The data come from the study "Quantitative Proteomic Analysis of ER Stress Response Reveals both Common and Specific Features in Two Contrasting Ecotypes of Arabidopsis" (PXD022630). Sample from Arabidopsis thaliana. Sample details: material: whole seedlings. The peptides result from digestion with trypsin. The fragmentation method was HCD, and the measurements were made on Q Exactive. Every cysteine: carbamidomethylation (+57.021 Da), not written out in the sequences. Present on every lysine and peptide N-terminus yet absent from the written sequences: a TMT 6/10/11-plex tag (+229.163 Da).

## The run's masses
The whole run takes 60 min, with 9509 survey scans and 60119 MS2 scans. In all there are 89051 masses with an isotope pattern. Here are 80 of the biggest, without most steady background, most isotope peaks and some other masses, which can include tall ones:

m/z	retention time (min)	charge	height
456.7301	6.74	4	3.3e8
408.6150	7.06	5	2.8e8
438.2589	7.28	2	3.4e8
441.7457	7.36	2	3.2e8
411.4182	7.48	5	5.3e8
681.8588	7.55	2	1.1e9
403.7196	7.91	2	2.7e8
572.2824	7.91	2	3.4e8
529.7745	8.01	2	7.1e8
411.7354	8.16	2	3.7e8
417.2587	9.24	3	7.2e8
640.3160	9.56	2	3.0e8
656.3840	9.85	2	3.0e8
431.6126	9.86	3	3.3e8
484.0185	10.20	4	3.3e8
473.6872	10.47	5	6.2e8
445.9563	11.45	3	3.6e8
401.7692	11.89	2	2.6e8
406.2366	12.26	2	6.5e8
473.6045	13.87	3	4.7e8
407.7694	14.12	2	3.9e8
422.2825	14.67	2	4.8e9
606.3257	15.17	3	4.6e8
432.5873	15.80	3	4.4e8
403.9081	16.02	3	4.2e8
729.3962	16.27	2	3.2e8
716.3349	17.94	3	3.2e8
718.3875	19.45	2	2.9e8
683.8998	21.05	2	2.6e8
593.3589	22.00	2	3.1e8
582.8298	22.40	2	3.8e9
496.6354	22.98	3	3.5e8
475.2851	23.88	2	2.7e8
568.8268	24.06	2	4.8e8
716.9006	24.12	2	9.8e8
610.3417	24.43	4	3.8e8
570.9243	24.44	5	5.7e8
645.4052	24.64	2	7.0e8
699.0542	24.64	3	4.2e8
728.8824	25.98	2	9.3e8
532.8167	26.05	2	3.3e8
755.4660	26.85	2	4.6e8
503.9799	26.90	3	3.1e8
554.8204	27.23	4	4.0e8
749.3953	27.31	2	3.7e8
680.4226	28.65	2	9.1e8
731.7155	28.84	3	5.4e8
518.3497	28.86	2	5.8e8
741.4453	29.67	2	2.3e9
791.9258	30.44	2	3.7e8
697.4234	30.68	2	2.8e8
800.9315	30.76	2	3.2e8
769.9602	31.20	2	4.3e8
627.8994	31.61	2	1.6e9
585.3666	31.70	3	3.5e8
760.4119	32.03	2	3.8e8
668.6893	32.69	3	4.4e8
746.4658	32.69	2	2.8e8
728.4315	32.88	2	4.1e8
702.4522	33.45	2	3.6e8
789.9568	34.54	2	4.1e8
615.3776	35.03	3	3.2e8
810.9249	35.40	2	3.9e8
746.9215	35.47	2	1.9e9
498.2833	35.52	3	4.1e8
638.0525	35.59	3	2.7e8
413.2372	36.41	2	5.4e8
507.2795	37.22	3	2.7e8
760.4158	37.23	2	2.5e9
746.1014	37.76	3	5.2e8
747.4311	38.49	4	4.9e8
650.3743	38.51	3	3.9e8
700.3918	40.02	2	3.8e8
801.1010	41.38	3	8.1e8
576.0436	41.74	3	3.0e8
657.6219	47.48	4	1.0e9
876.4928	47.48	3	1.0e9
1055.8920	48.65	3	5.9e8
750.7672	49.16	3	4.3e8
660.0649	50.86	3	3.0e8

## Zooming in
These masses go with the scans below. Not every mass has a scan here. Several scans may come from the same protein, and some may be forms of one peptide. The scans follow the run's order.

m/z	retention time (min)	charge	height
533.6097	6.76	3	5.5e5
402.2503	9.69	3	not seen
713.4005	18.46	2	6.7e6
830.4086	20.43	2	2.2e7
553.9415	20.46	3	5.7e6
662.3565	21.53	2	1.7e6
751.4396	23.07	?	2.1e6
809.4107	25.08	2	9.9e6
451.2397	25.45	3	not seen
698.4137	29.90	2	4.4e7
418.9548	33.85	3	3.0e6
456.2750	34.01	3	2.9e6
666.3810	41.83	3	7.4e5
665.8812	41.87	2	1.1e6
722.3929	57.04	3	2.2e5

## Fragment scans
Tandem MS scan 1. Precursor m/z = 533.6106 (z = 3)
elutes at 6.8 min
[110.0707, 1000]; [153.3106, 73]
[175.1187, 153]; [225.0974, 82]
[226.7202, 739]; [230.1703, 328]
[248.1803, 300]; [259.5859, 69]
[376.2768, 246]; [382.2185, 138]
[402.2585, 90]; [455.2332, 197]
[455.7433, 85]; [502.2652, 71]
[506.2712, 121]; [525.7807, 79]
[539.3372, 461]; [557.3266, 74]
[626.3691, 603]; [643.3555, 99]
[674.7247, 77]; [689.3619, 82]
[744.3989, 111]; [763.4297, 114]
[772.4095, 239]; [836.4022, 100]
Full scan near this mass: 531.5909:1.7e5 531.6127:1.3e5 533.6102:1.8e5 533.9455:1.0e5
Ranked matches:
  ATM[Oxidation]ASEHSYK, probability 99%
From: Aconitate hydratase 2, mitochondrial (ACO2, Q94A28)
Peak assignments: 110.0707 [imm(H)] | 225.0974 [HS internal] | 230.1703 [intact tag] | 376.2768 [y1] | 382.2185 [y4^2+] | 402.2585 [b2] | 525.7807 [y7^2+] | 539.3372 [y2] | 626.3691 [y3] | 643.3555 [b5-64] | 689.3619 [b5-18] | 763.4297 [y4] | 772.4095 [b6-64] | 836.4022 [b6]

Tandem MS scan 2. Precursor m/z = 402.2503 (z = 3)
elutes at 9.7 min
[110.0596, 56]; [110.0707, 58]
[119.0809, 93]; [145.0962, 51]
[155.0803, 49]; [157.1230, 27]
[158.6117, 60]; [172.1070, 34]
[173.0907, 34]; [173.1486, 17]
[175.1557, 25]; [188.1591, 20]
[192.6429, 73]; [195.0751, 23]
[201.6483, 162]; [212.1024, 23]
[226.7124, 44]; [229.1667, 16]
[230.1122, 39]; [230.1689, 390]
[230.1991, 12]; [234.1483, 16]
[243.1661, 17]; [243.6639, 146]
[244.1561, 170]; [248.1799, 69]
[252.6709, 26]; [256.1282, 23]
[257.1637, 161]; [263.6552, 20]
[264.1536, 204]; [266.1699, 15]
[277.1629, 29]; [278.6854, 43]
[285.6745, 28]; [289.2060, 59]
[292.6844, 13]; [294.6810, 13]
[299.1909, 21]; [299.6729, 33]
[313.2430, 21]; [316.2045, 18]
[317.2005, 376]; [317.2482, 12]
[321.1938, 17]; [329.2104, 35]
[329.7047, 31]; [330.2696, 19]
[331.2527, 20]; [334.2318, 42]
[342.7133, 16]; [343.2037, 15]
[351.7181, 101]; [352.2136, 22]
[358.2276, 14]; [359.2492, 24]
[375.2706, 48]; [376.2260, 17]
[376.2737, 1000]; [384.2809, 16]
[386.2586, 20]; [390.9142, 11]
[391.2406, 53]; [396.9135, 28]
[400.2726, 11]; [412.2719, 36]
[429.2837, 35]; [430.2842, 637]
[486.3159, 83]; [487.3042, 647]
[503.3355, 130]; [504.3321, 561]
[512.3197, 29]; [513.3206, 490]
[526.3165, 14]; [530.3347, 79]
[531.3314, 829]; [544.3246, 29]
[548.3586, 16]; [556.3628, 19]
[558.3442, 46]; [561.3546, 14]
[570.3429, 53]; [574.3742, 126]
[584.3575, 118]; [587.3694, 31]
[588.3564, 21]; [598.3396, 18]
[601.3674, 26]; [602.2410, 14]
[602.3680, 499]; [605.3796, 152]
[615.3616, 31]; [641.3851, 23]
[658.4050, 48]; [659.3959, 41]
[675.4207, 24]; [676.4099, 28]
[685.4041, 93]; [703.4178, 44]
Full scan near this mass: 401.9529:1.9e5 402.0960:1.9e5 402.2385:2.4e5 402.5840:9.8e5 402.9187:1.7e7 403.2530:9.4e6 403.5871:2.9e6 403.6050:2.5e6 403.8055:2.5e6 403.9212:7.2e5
Ranked matches:
  VTGGAPNK picked at isotope +3, probability 98%
From: Large ribosomal subunit protein uL29x (RPL35C, Q9M3D2) (or a close relative)
Peak assignments: 230.1689 [intact tag] | 285.6745 [y3-17^2+] | 321.1938 [y4-17^2+] | 329.7047 [y4^2+] | 359.2492 [y1-17] | 376.2737 [y1] | 412.2719 [b2-18] | 430.2842 [b2] | 487.3042 [b3] | 526.3165 [b4-18] | 544.3246 [b4] | 570.3429 [y3-17] | 587.3694 [y3] | 601.3674 [p^2+] | 615.3616 [b5] | 641.3851 [y4-17] | 658.4050 [y4]

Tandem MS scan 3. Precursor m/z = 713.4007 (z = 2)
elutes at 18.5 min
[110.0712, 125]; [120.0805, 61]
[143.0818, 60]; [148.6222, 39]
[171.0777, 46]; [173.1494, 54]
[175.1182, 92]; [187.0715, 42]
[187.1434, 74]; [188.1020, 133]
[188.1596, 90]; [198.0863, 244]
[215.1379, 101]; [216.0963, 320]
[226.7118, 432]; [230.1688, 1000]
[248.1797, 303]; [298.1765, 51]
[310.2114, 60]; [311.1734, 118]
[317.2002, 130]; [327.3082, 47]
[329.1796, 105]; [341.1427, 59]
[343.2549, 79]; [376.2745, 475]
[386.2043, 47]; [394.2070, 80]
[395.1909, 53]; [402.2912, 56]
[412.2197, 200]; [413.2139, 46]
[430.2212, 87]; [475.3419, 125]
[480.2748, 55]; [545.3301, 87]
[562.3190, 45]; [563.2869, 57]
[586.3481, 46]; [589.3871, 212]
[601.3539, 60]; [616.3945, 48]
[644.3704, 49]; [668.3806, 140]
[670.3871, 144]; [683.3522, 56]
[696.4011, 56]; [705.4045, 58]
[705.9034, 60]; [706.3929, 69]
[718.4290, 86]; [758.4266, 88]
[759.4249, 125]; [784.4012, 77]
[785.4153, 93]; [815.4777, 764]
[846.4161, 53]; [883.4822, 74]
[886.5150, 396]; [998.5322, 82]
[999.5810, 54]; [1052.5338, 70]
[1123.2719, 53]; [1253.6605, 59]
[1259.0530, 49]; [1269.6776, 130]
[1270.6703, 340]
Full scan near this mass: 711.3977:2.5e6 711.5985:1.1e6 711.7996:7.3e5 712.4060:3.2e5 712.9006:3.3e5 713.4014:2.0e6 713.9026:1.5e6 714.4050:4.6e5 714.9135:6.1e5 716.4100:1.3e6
Ranked matches: not identified

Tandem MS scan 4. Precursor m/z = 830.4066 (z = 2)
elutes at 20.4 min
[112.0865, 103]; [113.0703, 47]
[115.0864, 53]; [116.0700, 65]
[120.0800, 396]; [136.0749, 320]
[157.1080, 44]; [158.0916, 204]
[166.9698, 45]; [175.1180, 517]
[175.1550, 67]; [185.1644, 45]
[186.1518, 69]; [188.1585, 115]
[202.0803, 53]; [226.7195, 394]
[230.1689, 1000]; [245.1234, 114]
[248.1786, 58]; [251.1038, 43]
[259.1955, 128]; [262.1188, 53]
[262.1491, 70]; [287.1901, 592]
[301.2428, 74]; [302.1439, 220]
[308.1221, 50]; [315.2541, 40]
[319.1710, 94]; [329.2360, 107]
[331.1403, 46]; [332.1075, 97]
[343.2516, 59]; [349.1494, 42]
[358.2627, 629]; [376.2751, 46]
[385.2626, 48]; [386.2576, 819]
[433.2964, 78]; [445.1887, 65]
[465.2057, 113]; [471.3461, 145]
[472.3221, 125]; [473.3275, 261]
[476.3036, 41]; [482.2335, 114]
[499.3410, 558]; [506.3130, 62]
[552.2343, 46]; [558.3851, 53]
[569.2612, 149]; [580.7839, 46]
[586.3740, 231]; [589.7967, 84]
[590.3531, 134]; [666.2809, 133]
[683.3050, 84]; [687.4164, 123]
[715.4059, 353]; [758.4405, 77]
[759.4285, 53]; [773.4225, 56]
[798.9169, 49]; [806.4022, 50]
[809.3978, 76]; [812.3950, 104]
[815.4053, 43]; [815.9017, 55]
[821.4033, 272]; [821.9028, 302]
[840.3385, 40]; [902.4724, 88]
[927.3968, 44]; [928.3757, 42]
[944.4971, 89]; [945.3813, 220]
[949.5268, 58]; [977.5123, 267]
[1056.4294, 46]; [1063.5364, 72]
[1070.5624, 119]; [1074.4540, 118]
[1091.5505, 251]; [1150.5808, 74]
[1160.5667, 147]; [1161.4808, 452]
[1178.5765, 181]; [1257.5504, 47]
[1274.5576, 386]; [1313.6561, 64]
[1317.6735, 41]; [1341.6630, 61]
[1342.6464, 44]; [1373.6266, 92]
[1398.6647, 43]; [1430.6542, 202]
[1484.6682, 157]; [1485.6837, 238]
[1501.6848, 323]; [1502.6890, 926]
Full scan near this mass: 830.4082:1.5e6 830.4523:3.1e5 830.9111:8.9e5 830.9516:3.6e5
Ranked matches:
  GVISEDFNSYGSR, probability 99%
From: Aconitate hydratase 2, mitochondrial (ACO2, Q94A28)
Peak assignments: 112.0865 [imm(R-17)] | 120.0800 [imm(F)] | 136.0749 [imm(Y)] | 157.1080 [y1-18] | 158.0916 [y1-17] | 175.1180 [y1] | 202.0803 [NS internal] | 230.1689 [intact tag] | 245.1234 [y2-17] | 251.1038 [SY internal] | 259.1955 [a1] | 262.1188 [FN internal] | 262.1491 [y2] | 287.1901 [b1] | 302.1439 [y3-17] | 308.1221 [SYG internal] | 319.1710 [y3] | 331.1403 [FNS-18 internal] | 332.1075 [SED internal] | 349.1494 [FNS internal] | 358.2627 [a2] | 386.2576 [b2] | 445.1887 [ISED internal] | 465.2057 [y4-17] | 471.3461 [a3] | 482.2335 [y4] | 499.3410 [b3] | 552.2343 [y5-17] | 558.3851 [a4] | 569.2612 [y5] | 586.3740 [b4] | 666.2809 [y6-17] | 683.3050 [y6] | 687.4164 [a5] | 715.4059 [b5] | 821.4033 [p-18^2+] | 821.9028 [p-17^2+] | 927.3968 [y8-18] | 928.3757 [y8-17] | 949.5268 [a7] | 977.5123 [b7] | 1056.4294 [y9-18] | 1074.4540 [y9] | 1091.5505 [b8] | 1150.5808 [a9] | 1160.5667 [b9-18] | 1161.4808 [y10] | 1178.5765 [b9] | 1274.5576 [y11] | 1373.6266 [y12] | 1398.6647 [b11] | 1485.6837 [b12]

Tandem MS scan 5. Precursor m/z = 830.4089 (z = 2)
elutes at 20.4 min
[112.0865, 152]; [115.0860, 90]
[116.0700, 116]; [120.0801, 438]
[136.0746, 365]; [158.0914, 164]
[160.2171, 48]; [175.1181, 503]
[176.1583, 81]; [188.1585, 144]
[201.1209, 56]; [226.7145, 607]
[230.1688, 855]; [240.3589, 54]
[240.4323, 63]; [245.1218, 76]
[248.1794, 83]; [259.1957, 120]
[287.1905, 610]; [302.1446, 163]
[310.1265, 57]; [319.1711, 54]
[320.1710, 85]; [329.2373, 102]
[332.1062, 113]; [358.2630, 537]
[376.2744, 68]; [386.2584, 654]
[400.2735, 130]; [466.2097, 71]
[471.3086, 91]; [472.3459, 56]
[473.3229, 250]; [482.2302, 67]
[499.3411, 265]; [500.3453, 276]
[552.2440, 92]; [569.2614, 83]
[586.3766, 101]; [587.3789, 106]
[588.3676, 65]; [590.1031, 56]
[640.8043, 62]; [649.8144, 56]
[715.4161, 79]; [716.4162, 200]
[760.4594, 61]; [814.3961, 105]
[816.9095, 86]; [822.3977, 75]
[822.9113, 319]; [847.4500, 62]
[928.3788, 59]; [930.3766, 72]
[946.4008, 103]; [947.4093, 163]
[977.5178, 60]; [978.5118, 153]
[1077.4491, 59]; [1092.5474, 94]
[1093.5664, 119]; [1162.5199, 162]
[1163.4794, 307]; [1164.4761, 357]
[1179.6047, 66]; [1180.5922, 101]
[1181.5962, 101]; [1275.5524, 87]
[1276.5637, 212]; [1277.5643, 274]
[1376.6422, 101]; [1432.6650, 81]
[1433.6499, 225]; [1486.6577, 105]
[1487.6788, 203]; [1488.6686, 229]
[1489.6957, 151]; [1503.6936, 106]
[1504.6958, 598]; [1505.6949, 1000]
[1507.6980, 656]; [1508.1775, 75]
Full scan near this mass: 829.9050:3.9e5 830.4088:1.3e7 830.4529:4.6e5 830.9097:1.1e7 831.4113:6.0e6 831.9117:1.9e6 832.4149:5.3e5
The same precursor as scan 4 and at about the same time. The peaks in common include that scan's b3, b4, b5, b7, y1, y3, y4 and y5.
Ranked matches:
  GVISEDFNSYGSR, probability 99%
From: Aconitate hydratase 2, mitochondrial (ACO2, Q94A28)
Peak assignments: 112.0865 [imm(R-17)] | 120.0801 [imm(F)] | 136.0746 [imm(Y)] | 158.0914 [y1-17] | 175.1181 [y1] | 230.1688 [intact tag] | 245.1218 [y2-17] | 259.1957 [a1] | 287.1905 [b1] | 302.1446 [y3-17] | 319.1711 [y3] | 332.1062 [SED internal] | 358.2630 [a2] | 386.2584 [b2] | 482.2302 [y4] | 499.3411 [b3] | 552.2440 [y5-17] | 569.2614 [y5] | 586.3766 [b4] | 715.4161 [b5] | 928.3788 [y8-17] | 977.5178 [b7]

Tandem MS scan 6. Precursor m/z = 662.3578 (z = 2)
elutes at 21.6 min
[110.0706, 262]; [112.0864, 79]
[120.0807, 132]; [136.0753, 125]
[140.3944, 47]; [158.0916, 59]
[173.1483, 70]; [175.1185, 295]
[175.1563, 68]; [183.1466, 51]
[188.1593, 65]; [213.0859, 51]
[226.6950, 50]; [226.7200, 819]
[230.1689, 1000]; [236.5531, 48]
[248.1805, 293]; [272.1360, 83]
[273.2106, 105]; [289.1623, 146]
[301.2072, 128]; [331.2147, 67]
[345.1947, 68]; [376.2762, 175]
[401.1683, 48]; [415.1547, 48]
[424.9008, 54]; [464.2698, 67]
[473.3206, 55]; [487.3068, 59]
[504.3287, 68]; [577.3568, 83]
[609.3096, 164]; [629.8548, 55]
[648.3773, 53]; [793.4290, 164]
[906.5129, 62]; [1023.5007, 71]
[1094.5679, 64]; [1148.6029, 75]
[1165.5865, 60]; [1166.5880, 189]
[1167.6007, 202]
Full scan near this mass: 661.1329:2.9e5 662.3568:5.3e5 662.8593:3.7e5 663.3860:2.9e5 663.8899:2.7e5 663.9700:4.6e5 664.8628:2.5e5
Ranked matches:
  AYLSELENR, probability 99%
From: Transcription factor HY5 (HY5, O24646)
Peak assignments: 112.0864 [imm(R-17)] | 136.0753 [imm(Y)] | 158.0916 [y1-17] | 175.1185 [y1] | 230.1689 [intact tag] | 272.1360 [y2-17] | 273.2106 [a1] | 289.1623 [y2] | 301.2072 [b1] | 464.2698 [b2] | 577.3568 [b3] | 793.4290 [b5] | 906.5129 [b6] | 1023.5007 [y8]

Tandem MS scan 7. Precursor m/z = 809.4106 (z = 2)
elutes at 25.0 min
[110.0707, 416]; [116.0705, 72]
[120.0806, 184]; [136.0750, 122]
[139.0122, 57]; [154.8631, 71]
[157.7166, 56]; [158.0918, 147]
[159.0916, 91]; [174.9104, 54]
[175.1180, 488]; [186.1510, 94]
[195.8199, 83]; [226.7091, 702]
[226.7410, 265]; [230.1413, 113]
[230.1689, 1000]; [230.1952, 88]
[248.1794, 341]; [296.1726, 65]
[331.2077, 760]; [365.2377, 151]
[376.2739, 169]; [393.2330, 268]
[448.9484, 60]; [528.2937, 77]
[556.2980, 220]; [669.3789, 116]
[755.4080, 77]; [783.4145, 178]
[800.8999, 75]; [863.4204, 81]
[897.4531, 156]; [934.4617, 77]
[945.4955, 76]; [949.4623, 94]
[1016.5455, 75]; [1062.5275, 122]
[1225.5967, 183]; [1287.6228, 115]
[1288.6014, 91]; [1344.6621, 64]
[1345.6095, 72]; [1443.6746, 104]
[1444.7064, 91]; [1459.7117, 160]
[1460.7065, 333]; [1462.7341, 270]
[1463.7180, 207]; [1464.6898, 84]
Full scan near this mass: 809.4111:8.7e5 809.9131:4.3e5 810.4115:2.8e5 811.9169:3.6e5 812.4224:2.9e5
Ranked matches:
  YYLNNFQDGVR, probability 99%
From: Phosphoinositide phosphatase SAC8 (SAC8, Q96328)
Peak assignments: 120.0806 [imm(F)] | 136.0750 [imm(Y)] | 158.0918 [y1-17] | 175.1180 [y1] | 230.1689 [intact tag] | 331.2077 [y3] | 365.2377 [a1] | 393.2330 [b1] | 528.2937 [a2] | 556.2980 [b2] | 669.3789 [b3] | 783.4145 [b4] | 800.8999 [p-17^2+] | 897.4531 [b5] | 949.4623 [y8] | 1062.5275 [y9] | 1225.5967 [y10] | 1287.6228 [b8] | 1344.6621 [b9] | 1443.6746 [b10]

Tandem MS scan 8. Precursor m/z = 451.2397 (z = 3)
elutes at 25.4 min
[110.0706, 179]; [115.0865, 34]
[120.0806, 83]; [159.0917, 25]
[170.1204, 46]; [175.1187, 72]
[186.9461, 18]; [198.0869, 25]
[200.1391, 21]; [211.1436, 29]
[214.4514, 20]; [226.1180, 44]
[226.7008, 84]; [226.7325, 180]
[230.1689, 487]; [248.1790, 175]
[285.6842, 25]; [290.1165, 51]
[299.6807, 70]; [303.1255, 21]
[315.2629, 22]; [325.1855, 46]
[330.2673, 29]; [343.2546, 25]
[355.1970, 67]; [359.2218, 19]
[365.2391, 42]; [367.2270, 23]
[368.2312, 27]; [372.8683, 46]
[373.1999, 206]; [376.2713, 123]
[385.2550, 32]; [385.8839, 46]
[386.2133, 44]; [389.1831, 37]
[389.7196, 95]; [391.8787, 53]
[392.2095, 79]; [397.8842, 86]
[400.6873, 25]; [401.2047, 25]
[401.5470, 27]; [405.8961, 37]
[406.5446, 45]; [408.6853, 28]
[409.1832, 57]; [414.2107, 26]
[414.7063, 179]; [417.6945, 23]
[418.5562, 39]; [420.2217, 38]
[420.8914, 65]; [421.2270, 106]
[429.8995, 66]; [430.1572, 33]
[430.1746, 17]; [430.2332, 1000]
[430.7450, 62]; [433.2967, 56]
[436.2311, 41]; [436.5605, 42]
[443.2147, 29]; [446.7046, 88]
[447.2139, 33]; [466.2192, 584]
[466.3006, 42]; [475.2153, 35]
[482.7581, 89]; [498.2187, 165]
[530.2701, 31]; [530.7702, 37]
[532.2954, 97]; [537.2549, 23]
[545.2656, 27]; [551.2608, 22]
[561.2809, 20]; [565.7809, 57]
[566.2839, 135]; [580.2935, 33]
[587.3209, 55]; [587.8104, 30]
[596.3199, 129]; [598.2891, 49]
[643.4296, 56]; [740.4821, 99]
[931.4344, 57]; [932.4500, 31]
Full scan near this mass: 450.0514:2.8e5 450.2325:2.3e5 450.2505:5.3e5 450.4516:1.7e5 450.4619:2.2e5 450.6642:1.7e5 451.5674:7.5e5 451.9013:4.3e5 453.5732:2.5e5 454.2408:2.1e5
Ranked matches: none found

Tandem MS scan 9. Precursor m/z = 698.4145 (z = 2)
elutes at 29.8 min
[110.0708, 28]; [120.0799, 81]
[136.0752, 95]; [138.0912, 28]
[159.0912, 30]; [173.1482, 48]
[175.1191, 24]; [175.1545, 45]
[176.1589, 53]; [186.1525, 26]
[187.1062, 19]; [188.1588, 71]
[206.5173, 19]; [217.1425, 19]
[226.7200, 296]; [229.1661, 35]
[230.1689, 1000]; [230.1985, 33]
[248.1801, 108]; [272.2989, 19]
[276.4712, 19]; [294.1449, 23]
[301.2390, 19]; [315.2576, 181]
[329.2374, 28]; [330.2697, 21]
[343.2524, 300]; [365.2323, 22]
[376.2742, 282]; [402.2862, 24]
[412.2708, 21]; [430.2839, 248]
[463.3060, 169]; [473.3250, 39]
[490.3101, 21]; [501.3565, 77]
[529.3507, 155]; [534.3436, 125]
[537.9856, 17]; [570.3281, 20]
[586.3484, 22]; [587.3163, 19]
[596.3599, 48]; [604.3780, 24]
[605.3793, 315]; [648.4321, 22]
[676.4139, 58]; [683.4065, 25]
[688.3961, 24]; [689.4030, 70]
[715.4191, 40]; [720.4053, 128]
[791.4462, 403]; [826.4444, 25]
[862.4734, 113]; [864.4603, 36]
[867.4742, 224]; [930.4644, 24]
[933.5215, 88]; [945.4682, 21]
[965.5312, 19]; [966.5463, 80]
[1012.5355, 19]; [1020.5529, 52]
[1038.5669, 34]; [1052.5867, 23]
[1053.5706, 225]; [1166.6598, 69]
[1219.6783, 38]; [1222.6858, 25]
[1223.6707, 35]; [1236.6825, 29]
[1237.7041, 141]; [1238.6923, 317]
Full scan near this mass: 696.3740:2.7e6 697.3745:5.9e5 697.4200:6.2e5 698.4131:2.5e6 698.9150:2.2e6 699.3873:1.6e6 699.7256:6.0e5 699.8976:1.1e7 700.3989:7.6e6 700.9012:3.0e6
Ranked matches:
  LSVFDAASK, probability 99%
From: Aconitate hydratase 2, mitochondrial (ACO2, Q94A28)
Peak assignments: 120.0799 [imm(F)] | 187.1062 [SV internal] | 230.1689 [intact tag] | 315.2576 [a1] | 343.2524 [b1] | 376.2742 [y1] | 402.2862 [a2] | 412.2708 [b2-18] | 430.2839 [b2] | 463.3060 [y2] | 501.3565 [a3] | 529.3507 [b3] | 534.3436 [y3] | 605.3793 [y4] | 648.4321 [a4] | 676.4139 [b4] | 689.4030 [p-18^2+] | 720.4053 [y5] | 791.4462 [b5] | 867.4742 [y6] | 933.5215 [b7] | 966.5463 [y7] | 1020.5529 [b8] | 1053.5706 [y8]

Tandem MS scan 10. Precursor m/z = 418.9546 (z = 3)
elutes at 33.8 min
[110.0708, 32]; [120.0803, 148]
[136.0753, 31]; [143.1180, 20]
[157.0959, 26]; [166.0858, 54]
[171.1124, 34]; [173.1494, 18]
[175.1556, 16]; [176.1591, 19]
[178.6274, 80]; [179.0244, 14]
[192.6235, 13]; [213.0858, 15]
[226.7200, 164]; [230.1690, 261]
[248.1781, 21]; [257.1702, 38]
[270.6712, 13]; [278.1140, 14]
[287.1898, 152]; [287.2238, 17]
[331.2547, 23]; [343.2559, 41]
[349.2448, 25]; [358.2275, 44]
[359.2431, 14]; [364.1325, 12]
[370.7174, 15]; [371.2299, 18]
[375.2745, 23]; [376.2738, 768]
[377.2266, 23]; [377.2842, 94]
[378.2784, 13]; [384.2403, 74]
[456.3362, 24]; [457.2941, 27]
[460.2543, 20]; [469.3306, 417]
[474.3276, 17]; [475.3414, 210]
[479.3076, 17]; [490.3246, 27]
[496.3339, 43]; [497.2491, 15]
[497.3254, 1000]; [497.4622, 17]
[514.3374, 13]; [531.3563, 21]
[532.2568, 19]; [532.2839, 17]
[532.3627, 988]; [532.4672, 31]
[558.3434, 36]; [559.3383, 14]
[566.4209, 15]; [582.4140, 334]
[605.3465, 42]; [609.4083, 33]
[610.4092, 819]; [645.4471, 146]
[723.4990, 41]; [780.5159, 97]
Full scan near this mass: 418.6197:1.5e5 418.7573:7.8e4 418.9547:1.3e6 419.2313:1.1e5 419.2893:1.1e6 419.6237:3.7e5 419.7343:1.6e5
Ranked matches:
  GPLLLGVK, probability 99%
From: Aconitate hydratase 2, mitochondrial (ACO2, Q94A28)
Peak assignments: 143.1180 [LG-28 internal] | 157.0959 [GV internal] | 171.1124 [LG internal] | 230.1690 [intact tag] | 287.1898 [b1] | 359.2431 [y1-17] | 376.2738 [y1] | 377.2842 [y1 isotope] | 384.2403 [b2] | 469.3306 [a3] | 475.3414 [y2] | 497.3254 [b3] | 532.3627 [y3] | 582.4140 [a4] | 610.4092 [b4] | 645.4471 [y4] | 723.4990 [b5] | 780.5159 [b6]

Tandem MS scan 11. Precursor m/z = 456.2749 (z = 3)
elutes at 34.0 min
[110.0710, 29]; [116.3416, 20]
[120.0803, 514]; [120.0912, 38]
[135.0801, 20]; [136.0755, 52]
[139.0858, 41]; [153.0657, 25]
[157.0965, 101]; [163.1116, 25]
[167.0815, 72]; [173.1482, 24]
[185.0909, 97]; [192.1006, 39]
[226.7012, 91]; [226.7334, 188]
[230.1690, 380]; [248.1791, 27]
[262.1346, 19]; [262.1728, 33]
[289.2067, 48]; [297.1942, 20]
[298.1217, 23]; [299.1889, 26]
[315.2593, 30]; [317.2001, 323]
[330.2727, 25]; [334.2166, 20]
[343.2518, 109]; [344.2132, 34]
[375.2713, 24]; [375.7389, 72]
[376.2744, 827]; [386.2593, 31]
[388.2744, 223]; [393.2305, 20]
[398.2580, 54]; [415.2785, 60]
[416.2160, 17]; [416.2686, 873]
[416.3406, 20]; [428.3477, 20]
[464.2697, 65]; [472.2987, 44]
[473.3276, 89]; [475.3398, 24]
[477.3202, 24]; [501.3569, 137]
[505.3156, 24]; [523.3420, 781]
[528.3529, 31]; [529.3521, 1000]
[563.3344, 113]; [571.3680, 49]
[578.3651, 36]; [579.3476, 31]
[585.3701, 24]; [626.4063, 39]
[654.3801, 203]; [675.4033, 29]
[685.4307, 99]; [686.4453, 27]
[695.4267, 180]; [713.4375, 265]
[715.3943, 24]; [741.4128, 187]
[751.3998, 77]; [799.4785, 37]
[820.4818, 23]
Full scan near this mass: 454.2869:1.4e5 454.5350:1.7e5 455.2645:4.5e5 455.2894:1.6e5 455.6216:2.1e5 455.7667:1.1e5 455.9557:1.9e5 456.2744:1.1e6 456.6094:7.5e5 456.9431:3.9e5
Ranked matches:
  SVLPSMFK, probability 99%
From: Aconitate hydratase 2, mitochondrial (ACO2, Q94A28)
Peak assignments: 120.0803 [imm(F)] | 157.0965 [PS-28 internal] | 167.0815 [PS-18 internal] | 185.0909 [PS internal] | 230.1690 [intact tag] | 262.1728 [y2^2+] | 289.2067 [a1] | 317.2001 [b1] | 376.2744 [y1] | 388.2744 [a2] | 398.2580 [b2-18] | 416.2686 [b2] | 501.3569 [a3] | 523.3420 [y2] | 529.3521 [b3] | 626.4063 [b4] | 654.3801 [y3] | 695.4267 [b5-18] | 713.4375 [b5] | 741.4128 [y4]

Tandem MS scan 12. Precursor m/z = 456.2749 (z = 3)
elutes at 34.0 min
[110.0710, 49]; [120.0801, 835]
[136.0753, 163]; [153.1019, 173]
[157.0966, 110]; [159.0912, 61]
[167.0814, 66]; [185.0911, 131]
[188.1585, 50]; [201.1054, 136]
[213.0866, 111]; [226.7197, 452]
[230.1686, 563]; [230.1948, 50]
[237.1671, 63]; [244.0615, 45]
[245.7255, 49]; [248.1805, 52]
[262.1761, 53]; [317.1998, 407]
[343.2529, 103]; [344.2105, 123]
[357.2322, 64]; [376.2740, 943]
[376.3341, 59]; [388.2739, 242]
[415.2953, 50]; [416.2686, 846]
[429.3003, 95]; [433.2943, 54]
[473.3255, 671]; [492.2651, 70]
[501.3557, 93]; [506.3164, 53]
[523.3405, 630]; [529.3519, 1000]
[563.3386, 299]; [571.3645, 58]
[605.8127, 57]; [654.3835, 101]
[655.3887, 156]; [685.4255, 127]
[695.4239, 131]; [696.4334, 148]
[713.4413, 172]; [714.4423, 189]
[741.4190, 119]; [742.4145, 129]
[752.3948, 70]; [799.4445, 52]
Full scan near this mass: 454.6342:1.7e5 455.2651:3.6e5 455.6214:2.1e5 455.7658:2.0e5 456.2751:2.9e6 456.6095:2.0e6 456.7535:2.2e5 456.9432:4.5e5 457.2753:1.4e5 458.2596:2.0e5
The same precursor as scan 11 and at about the same time. Shared peaks include that scan's b2, b3, b5, y1, y2, y2^2+, y3 and y4.
Ranked matches:
  SVLPSMFK, probability 99%
From: Aconitate hydratase 2, mitochondrial (ACO2, Q94A28)
Peak assignments: 120.0801 [imm(F)] | 157.0966 [PS-28 internal] | 167.0814 [PS-18 internal] | 185.0911 [PS internal] | 230.1686 [intact tag] | 262.1761 [y2^2+] | 317.1998 [b1] | 376.2740 [y1] | 388.2739 [a2] | 416.2686 [b2] | 501.3557 [a3] | 506.3164 [y2-17] | 523.3405 [y2] | 529.3519 [b3] | 654.3835 [y3] | 695.4239 [b5-18] | 713.4413 [b5] | 741.4190 [y4]

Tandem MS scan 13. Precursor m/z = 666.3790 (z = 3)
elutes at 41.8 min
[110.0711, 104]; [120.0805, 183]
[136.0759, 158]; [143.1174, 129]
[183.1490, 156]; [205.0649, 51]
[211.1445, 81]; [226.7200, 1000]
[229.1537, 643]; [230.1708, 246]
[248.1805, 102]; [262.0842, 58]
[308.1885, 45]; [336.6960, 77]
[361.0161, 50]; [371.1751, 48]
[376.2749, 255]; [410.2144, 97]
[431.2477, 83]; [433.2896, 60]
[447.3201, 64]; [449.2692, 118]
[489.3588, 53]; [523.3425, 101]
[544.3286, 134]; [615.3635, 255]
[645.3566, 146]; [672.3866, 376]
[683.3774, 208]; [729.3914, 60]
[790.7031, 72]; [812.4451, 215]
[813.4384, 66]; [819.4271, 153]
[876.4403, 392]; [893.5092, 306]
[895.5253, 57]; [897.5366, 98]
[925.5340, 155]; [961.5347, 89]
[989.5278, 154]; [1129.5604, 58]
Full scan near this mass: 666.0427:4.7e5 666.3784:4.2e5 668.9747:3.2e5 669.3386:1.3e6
Ranked matches:
  SNLAGM[Oxidation]GIIPLCFK picked at isotope +2, probability 99%
From: Aconitate hydratase 2, mitochondrial (ACO2, Q94A28)
Peak assignments: 120.0805 [imm(F)] | 230.1708 [intact tag] | 262.0842 [GM[Oxidation]G internal] | 371.1751 [PLC internal] | 376.2749 [y1] | 431.2477 [b2] | 523.3425 [y2] | 544.3286 [b3] | 615.3635 [b4] | 672.3866 [b5] | 683.3774 [y3] | 812.4451 [b7-64] | 813.4384 [b7-64 isotope] | 819.4271 [b6] | 876.4403 [b7] | 893.5092 [y5] | 925.5340 [b8-64] | 961.5347 [a8] | 989.5278 [b8]

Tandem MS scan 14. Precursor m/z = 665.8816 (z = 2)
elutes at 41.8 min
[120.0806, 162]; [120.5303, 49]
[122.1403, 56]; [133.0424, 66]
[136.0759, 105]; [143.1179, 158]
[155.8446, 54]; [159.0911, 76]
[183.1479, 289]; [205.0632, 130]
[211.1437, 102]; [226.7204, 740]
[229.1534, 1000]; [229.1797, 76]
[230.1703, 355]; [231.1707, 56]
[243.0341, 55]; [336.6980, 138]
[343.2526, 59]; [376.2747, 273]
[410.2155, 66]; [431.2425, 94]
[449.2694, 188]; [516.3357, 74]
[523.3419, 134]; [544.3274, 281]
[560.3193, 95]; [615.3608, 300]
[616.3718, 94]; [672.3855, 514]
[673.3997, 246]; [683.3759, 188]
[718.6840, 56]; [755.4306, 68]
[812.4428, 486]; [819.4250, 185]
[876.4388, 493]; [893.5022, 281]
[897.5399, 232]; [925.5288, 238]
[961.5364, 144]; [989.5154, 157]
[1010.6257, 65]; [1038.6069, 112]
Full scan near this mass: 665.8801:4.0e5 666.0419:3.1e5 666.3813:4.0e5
Ranked matches:
  SNLAGM[Oxidation]GIIPL, probability 99%
From: Aconitate hydratase 2, mitochondrial (ACO2, Q94A28)
Peak assignments: 211.1437 [y2-18] | 229.1534 [y2] | 230.1703 [intact tag] | 231.1707 [intact tag isotope] | 431.2425 [b2] | 516.3357 [a3] | 544.3274 [b3] | 615.3608 [b4] | 616.3718 [b4 isotope] | 672.3855 [b5] | 673.3997 [b5 isotope] | 755.4306 [b6-64] | 812.4428 [b7-64] | 819.4250 [b6] | 876.4388 [b7] | 925.5288 [b8-64] | 961.5364 [a8] | 989.5154 [b8] | 1038.6069 [b9-64]

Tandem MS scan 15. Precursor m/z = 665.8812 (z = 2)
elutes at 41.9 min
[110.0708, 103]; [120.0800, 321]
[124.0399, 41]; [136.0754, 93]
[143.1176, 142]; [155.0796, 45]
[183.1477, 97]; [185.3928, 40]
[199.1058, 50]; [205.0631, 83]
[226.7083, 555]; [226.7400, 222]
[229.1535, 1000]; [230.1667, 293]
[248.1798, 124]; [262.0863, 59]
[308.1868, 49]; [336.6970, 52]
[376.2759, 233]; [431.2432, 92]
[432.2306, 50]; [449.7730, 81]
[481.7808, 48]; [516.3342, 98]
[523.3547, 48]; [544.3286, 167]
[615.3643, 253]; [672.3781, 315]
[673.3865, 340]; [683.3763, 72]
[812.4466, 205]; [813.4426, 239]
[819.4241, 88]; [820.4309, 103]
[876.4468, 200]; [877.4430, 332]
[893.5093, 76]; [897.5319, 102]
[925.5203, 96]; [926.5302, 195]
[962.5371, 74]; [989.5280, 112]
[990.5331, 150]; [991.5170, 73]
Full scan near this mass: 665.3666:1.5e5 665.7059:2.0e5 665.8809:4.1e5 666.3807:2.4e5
The same precursor as scan 14 and at about the same time. The peaks in common include scan 14's b2, b3, b4, b5, b6, b7, b8 and y2.
Ranked matches:
  SNLAGM[Oxidation]GIIPL, probability 99%
From: Aconitate hydratase 2, mitochondrial (ACO2, Q94A28)
Peak assignments: 229.1535 [y2] | 230.1667 [intact tag] | 262.0863 [GM[Oxidation]G internal] | 431.2432 [b2] | 516.3342 [a3] | 544.3286 [b3] | 615.3643 [b4] | 672.3781 [b5] | 812.4466 [b7-64] | 819.4241 [b6] | 876.4468 [b7] | 925.5203 [b8-64] | 989.5280 [b8]

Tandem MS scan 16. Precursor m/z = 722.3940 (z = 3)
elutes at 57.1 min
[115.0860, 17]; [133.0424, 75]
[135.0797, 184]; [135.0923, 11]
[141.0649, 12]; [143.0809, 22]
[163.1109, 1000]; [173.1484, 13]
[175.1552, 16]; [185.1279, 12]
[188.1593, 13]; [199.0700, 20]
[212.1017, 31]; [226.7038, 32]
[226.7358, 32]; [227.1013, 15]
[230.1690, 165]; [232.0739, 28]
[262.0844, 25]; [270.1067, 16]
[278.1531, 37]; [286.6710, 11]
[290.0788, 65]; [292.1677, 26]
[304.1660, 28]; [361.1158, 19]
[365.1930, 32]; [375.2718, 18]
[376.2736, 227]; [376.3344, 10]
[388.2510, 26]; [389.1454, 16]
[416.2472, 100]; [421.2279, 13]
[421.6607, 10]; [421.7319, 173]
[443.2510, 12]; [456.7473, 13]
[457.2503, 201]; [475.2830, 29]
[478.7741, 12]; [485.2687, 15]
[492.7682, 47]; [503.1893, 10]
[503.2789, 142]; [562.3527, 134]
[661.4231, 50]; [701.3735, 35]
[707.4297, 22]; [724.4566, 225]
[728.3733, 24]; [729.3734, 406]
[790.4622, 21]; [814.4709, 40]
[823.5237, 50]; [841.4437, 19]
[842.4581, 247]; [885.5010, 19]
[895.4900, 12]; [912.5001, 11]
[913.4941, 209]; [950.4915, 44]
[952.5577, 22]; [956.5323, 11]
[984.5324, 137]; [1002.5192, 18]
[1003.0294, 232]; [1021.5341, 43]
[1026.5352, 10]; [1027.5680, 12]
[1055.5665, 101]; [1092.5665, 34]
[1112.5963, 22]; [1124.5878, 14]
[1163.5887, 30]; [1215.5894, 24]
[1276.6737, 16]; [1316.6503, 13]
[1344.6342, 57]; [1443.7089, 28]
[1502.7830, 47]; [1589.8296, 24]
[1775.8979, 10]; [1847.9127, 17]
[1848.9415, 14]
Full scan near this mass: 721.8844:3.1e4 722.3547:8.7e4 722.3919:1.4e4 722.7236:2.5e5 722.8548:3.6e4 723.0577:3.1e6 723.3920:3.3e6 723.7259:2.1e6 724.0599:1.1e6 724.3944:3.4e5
Ranked matches:
  ETTAPLGFSFHSERK, probability 40%
From: TPX2 central domain-containing protein (AN1_LOCUS17800, A0A654FNR3), if the peptide is right
Peak assignments: 230.1690 [intact tag] | 376.2736 [y1] | 443.2510 [y5^2+] | 661.4231 [y3] | 729.3734 [b5] | 814.4709 [a6] | 842.4581 [b6] | 885.5010 [y5] | 895.4900 [b14^2+]

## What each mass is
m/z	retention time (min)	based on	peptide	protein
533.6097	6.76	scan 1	ATM[Oxidation]ASEHSYK	ACO2
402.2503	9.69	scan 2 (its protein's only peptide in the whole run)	VTGGAPNK picked at isotope +3	RPL35C (or a close relative) (rests on one peptide)
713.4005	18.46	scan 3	unknown	-
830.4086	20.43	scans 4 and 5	GVISEDFNSYGSR	ACO2
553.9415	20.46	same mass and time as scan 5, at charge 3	GVISEDFNSYGSR	ACO2
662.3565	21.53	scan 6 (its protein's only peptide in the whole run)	AYLSELENR	HY5 (rests on one peptide)
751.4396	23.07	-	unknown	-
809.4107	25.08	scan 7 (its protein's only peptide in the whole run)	YYLNNFQDGVR	SAC8 (rests on one peptide)
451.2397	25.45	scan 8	unknown	-
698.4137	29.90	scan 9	LSVFDAASK	ACO2
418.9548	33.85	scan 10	GPLLLGVK	ACO2
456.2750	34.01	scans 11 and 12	SVLPSMFK	ACO2
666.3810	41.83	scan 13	SNLAGM[Oxidation]GIIPLCFK picked at isotope +2	ACO2
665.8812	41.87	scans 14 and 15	SNLAGM[Oxidation]GIIPL	ACO2
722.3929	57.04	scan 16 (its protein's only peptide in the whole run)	ETTAPLGFSFHSERK (only a guess)	TPX2 central domain-containing protein (A0A654FNR3), if the peptide is right (rests on one peptide)

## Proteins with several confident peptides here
- Scans 1, 4, 5, 9, 10, 11, 12, 13, 14 and 15: 7 peptides of Aconitate hydratase 2, mitochondrial (ACO2, Q94A28). These scans cover residues 96-105, 704-711, 801-813, 852-860, 888-895 and 908-921 of its 995 residues.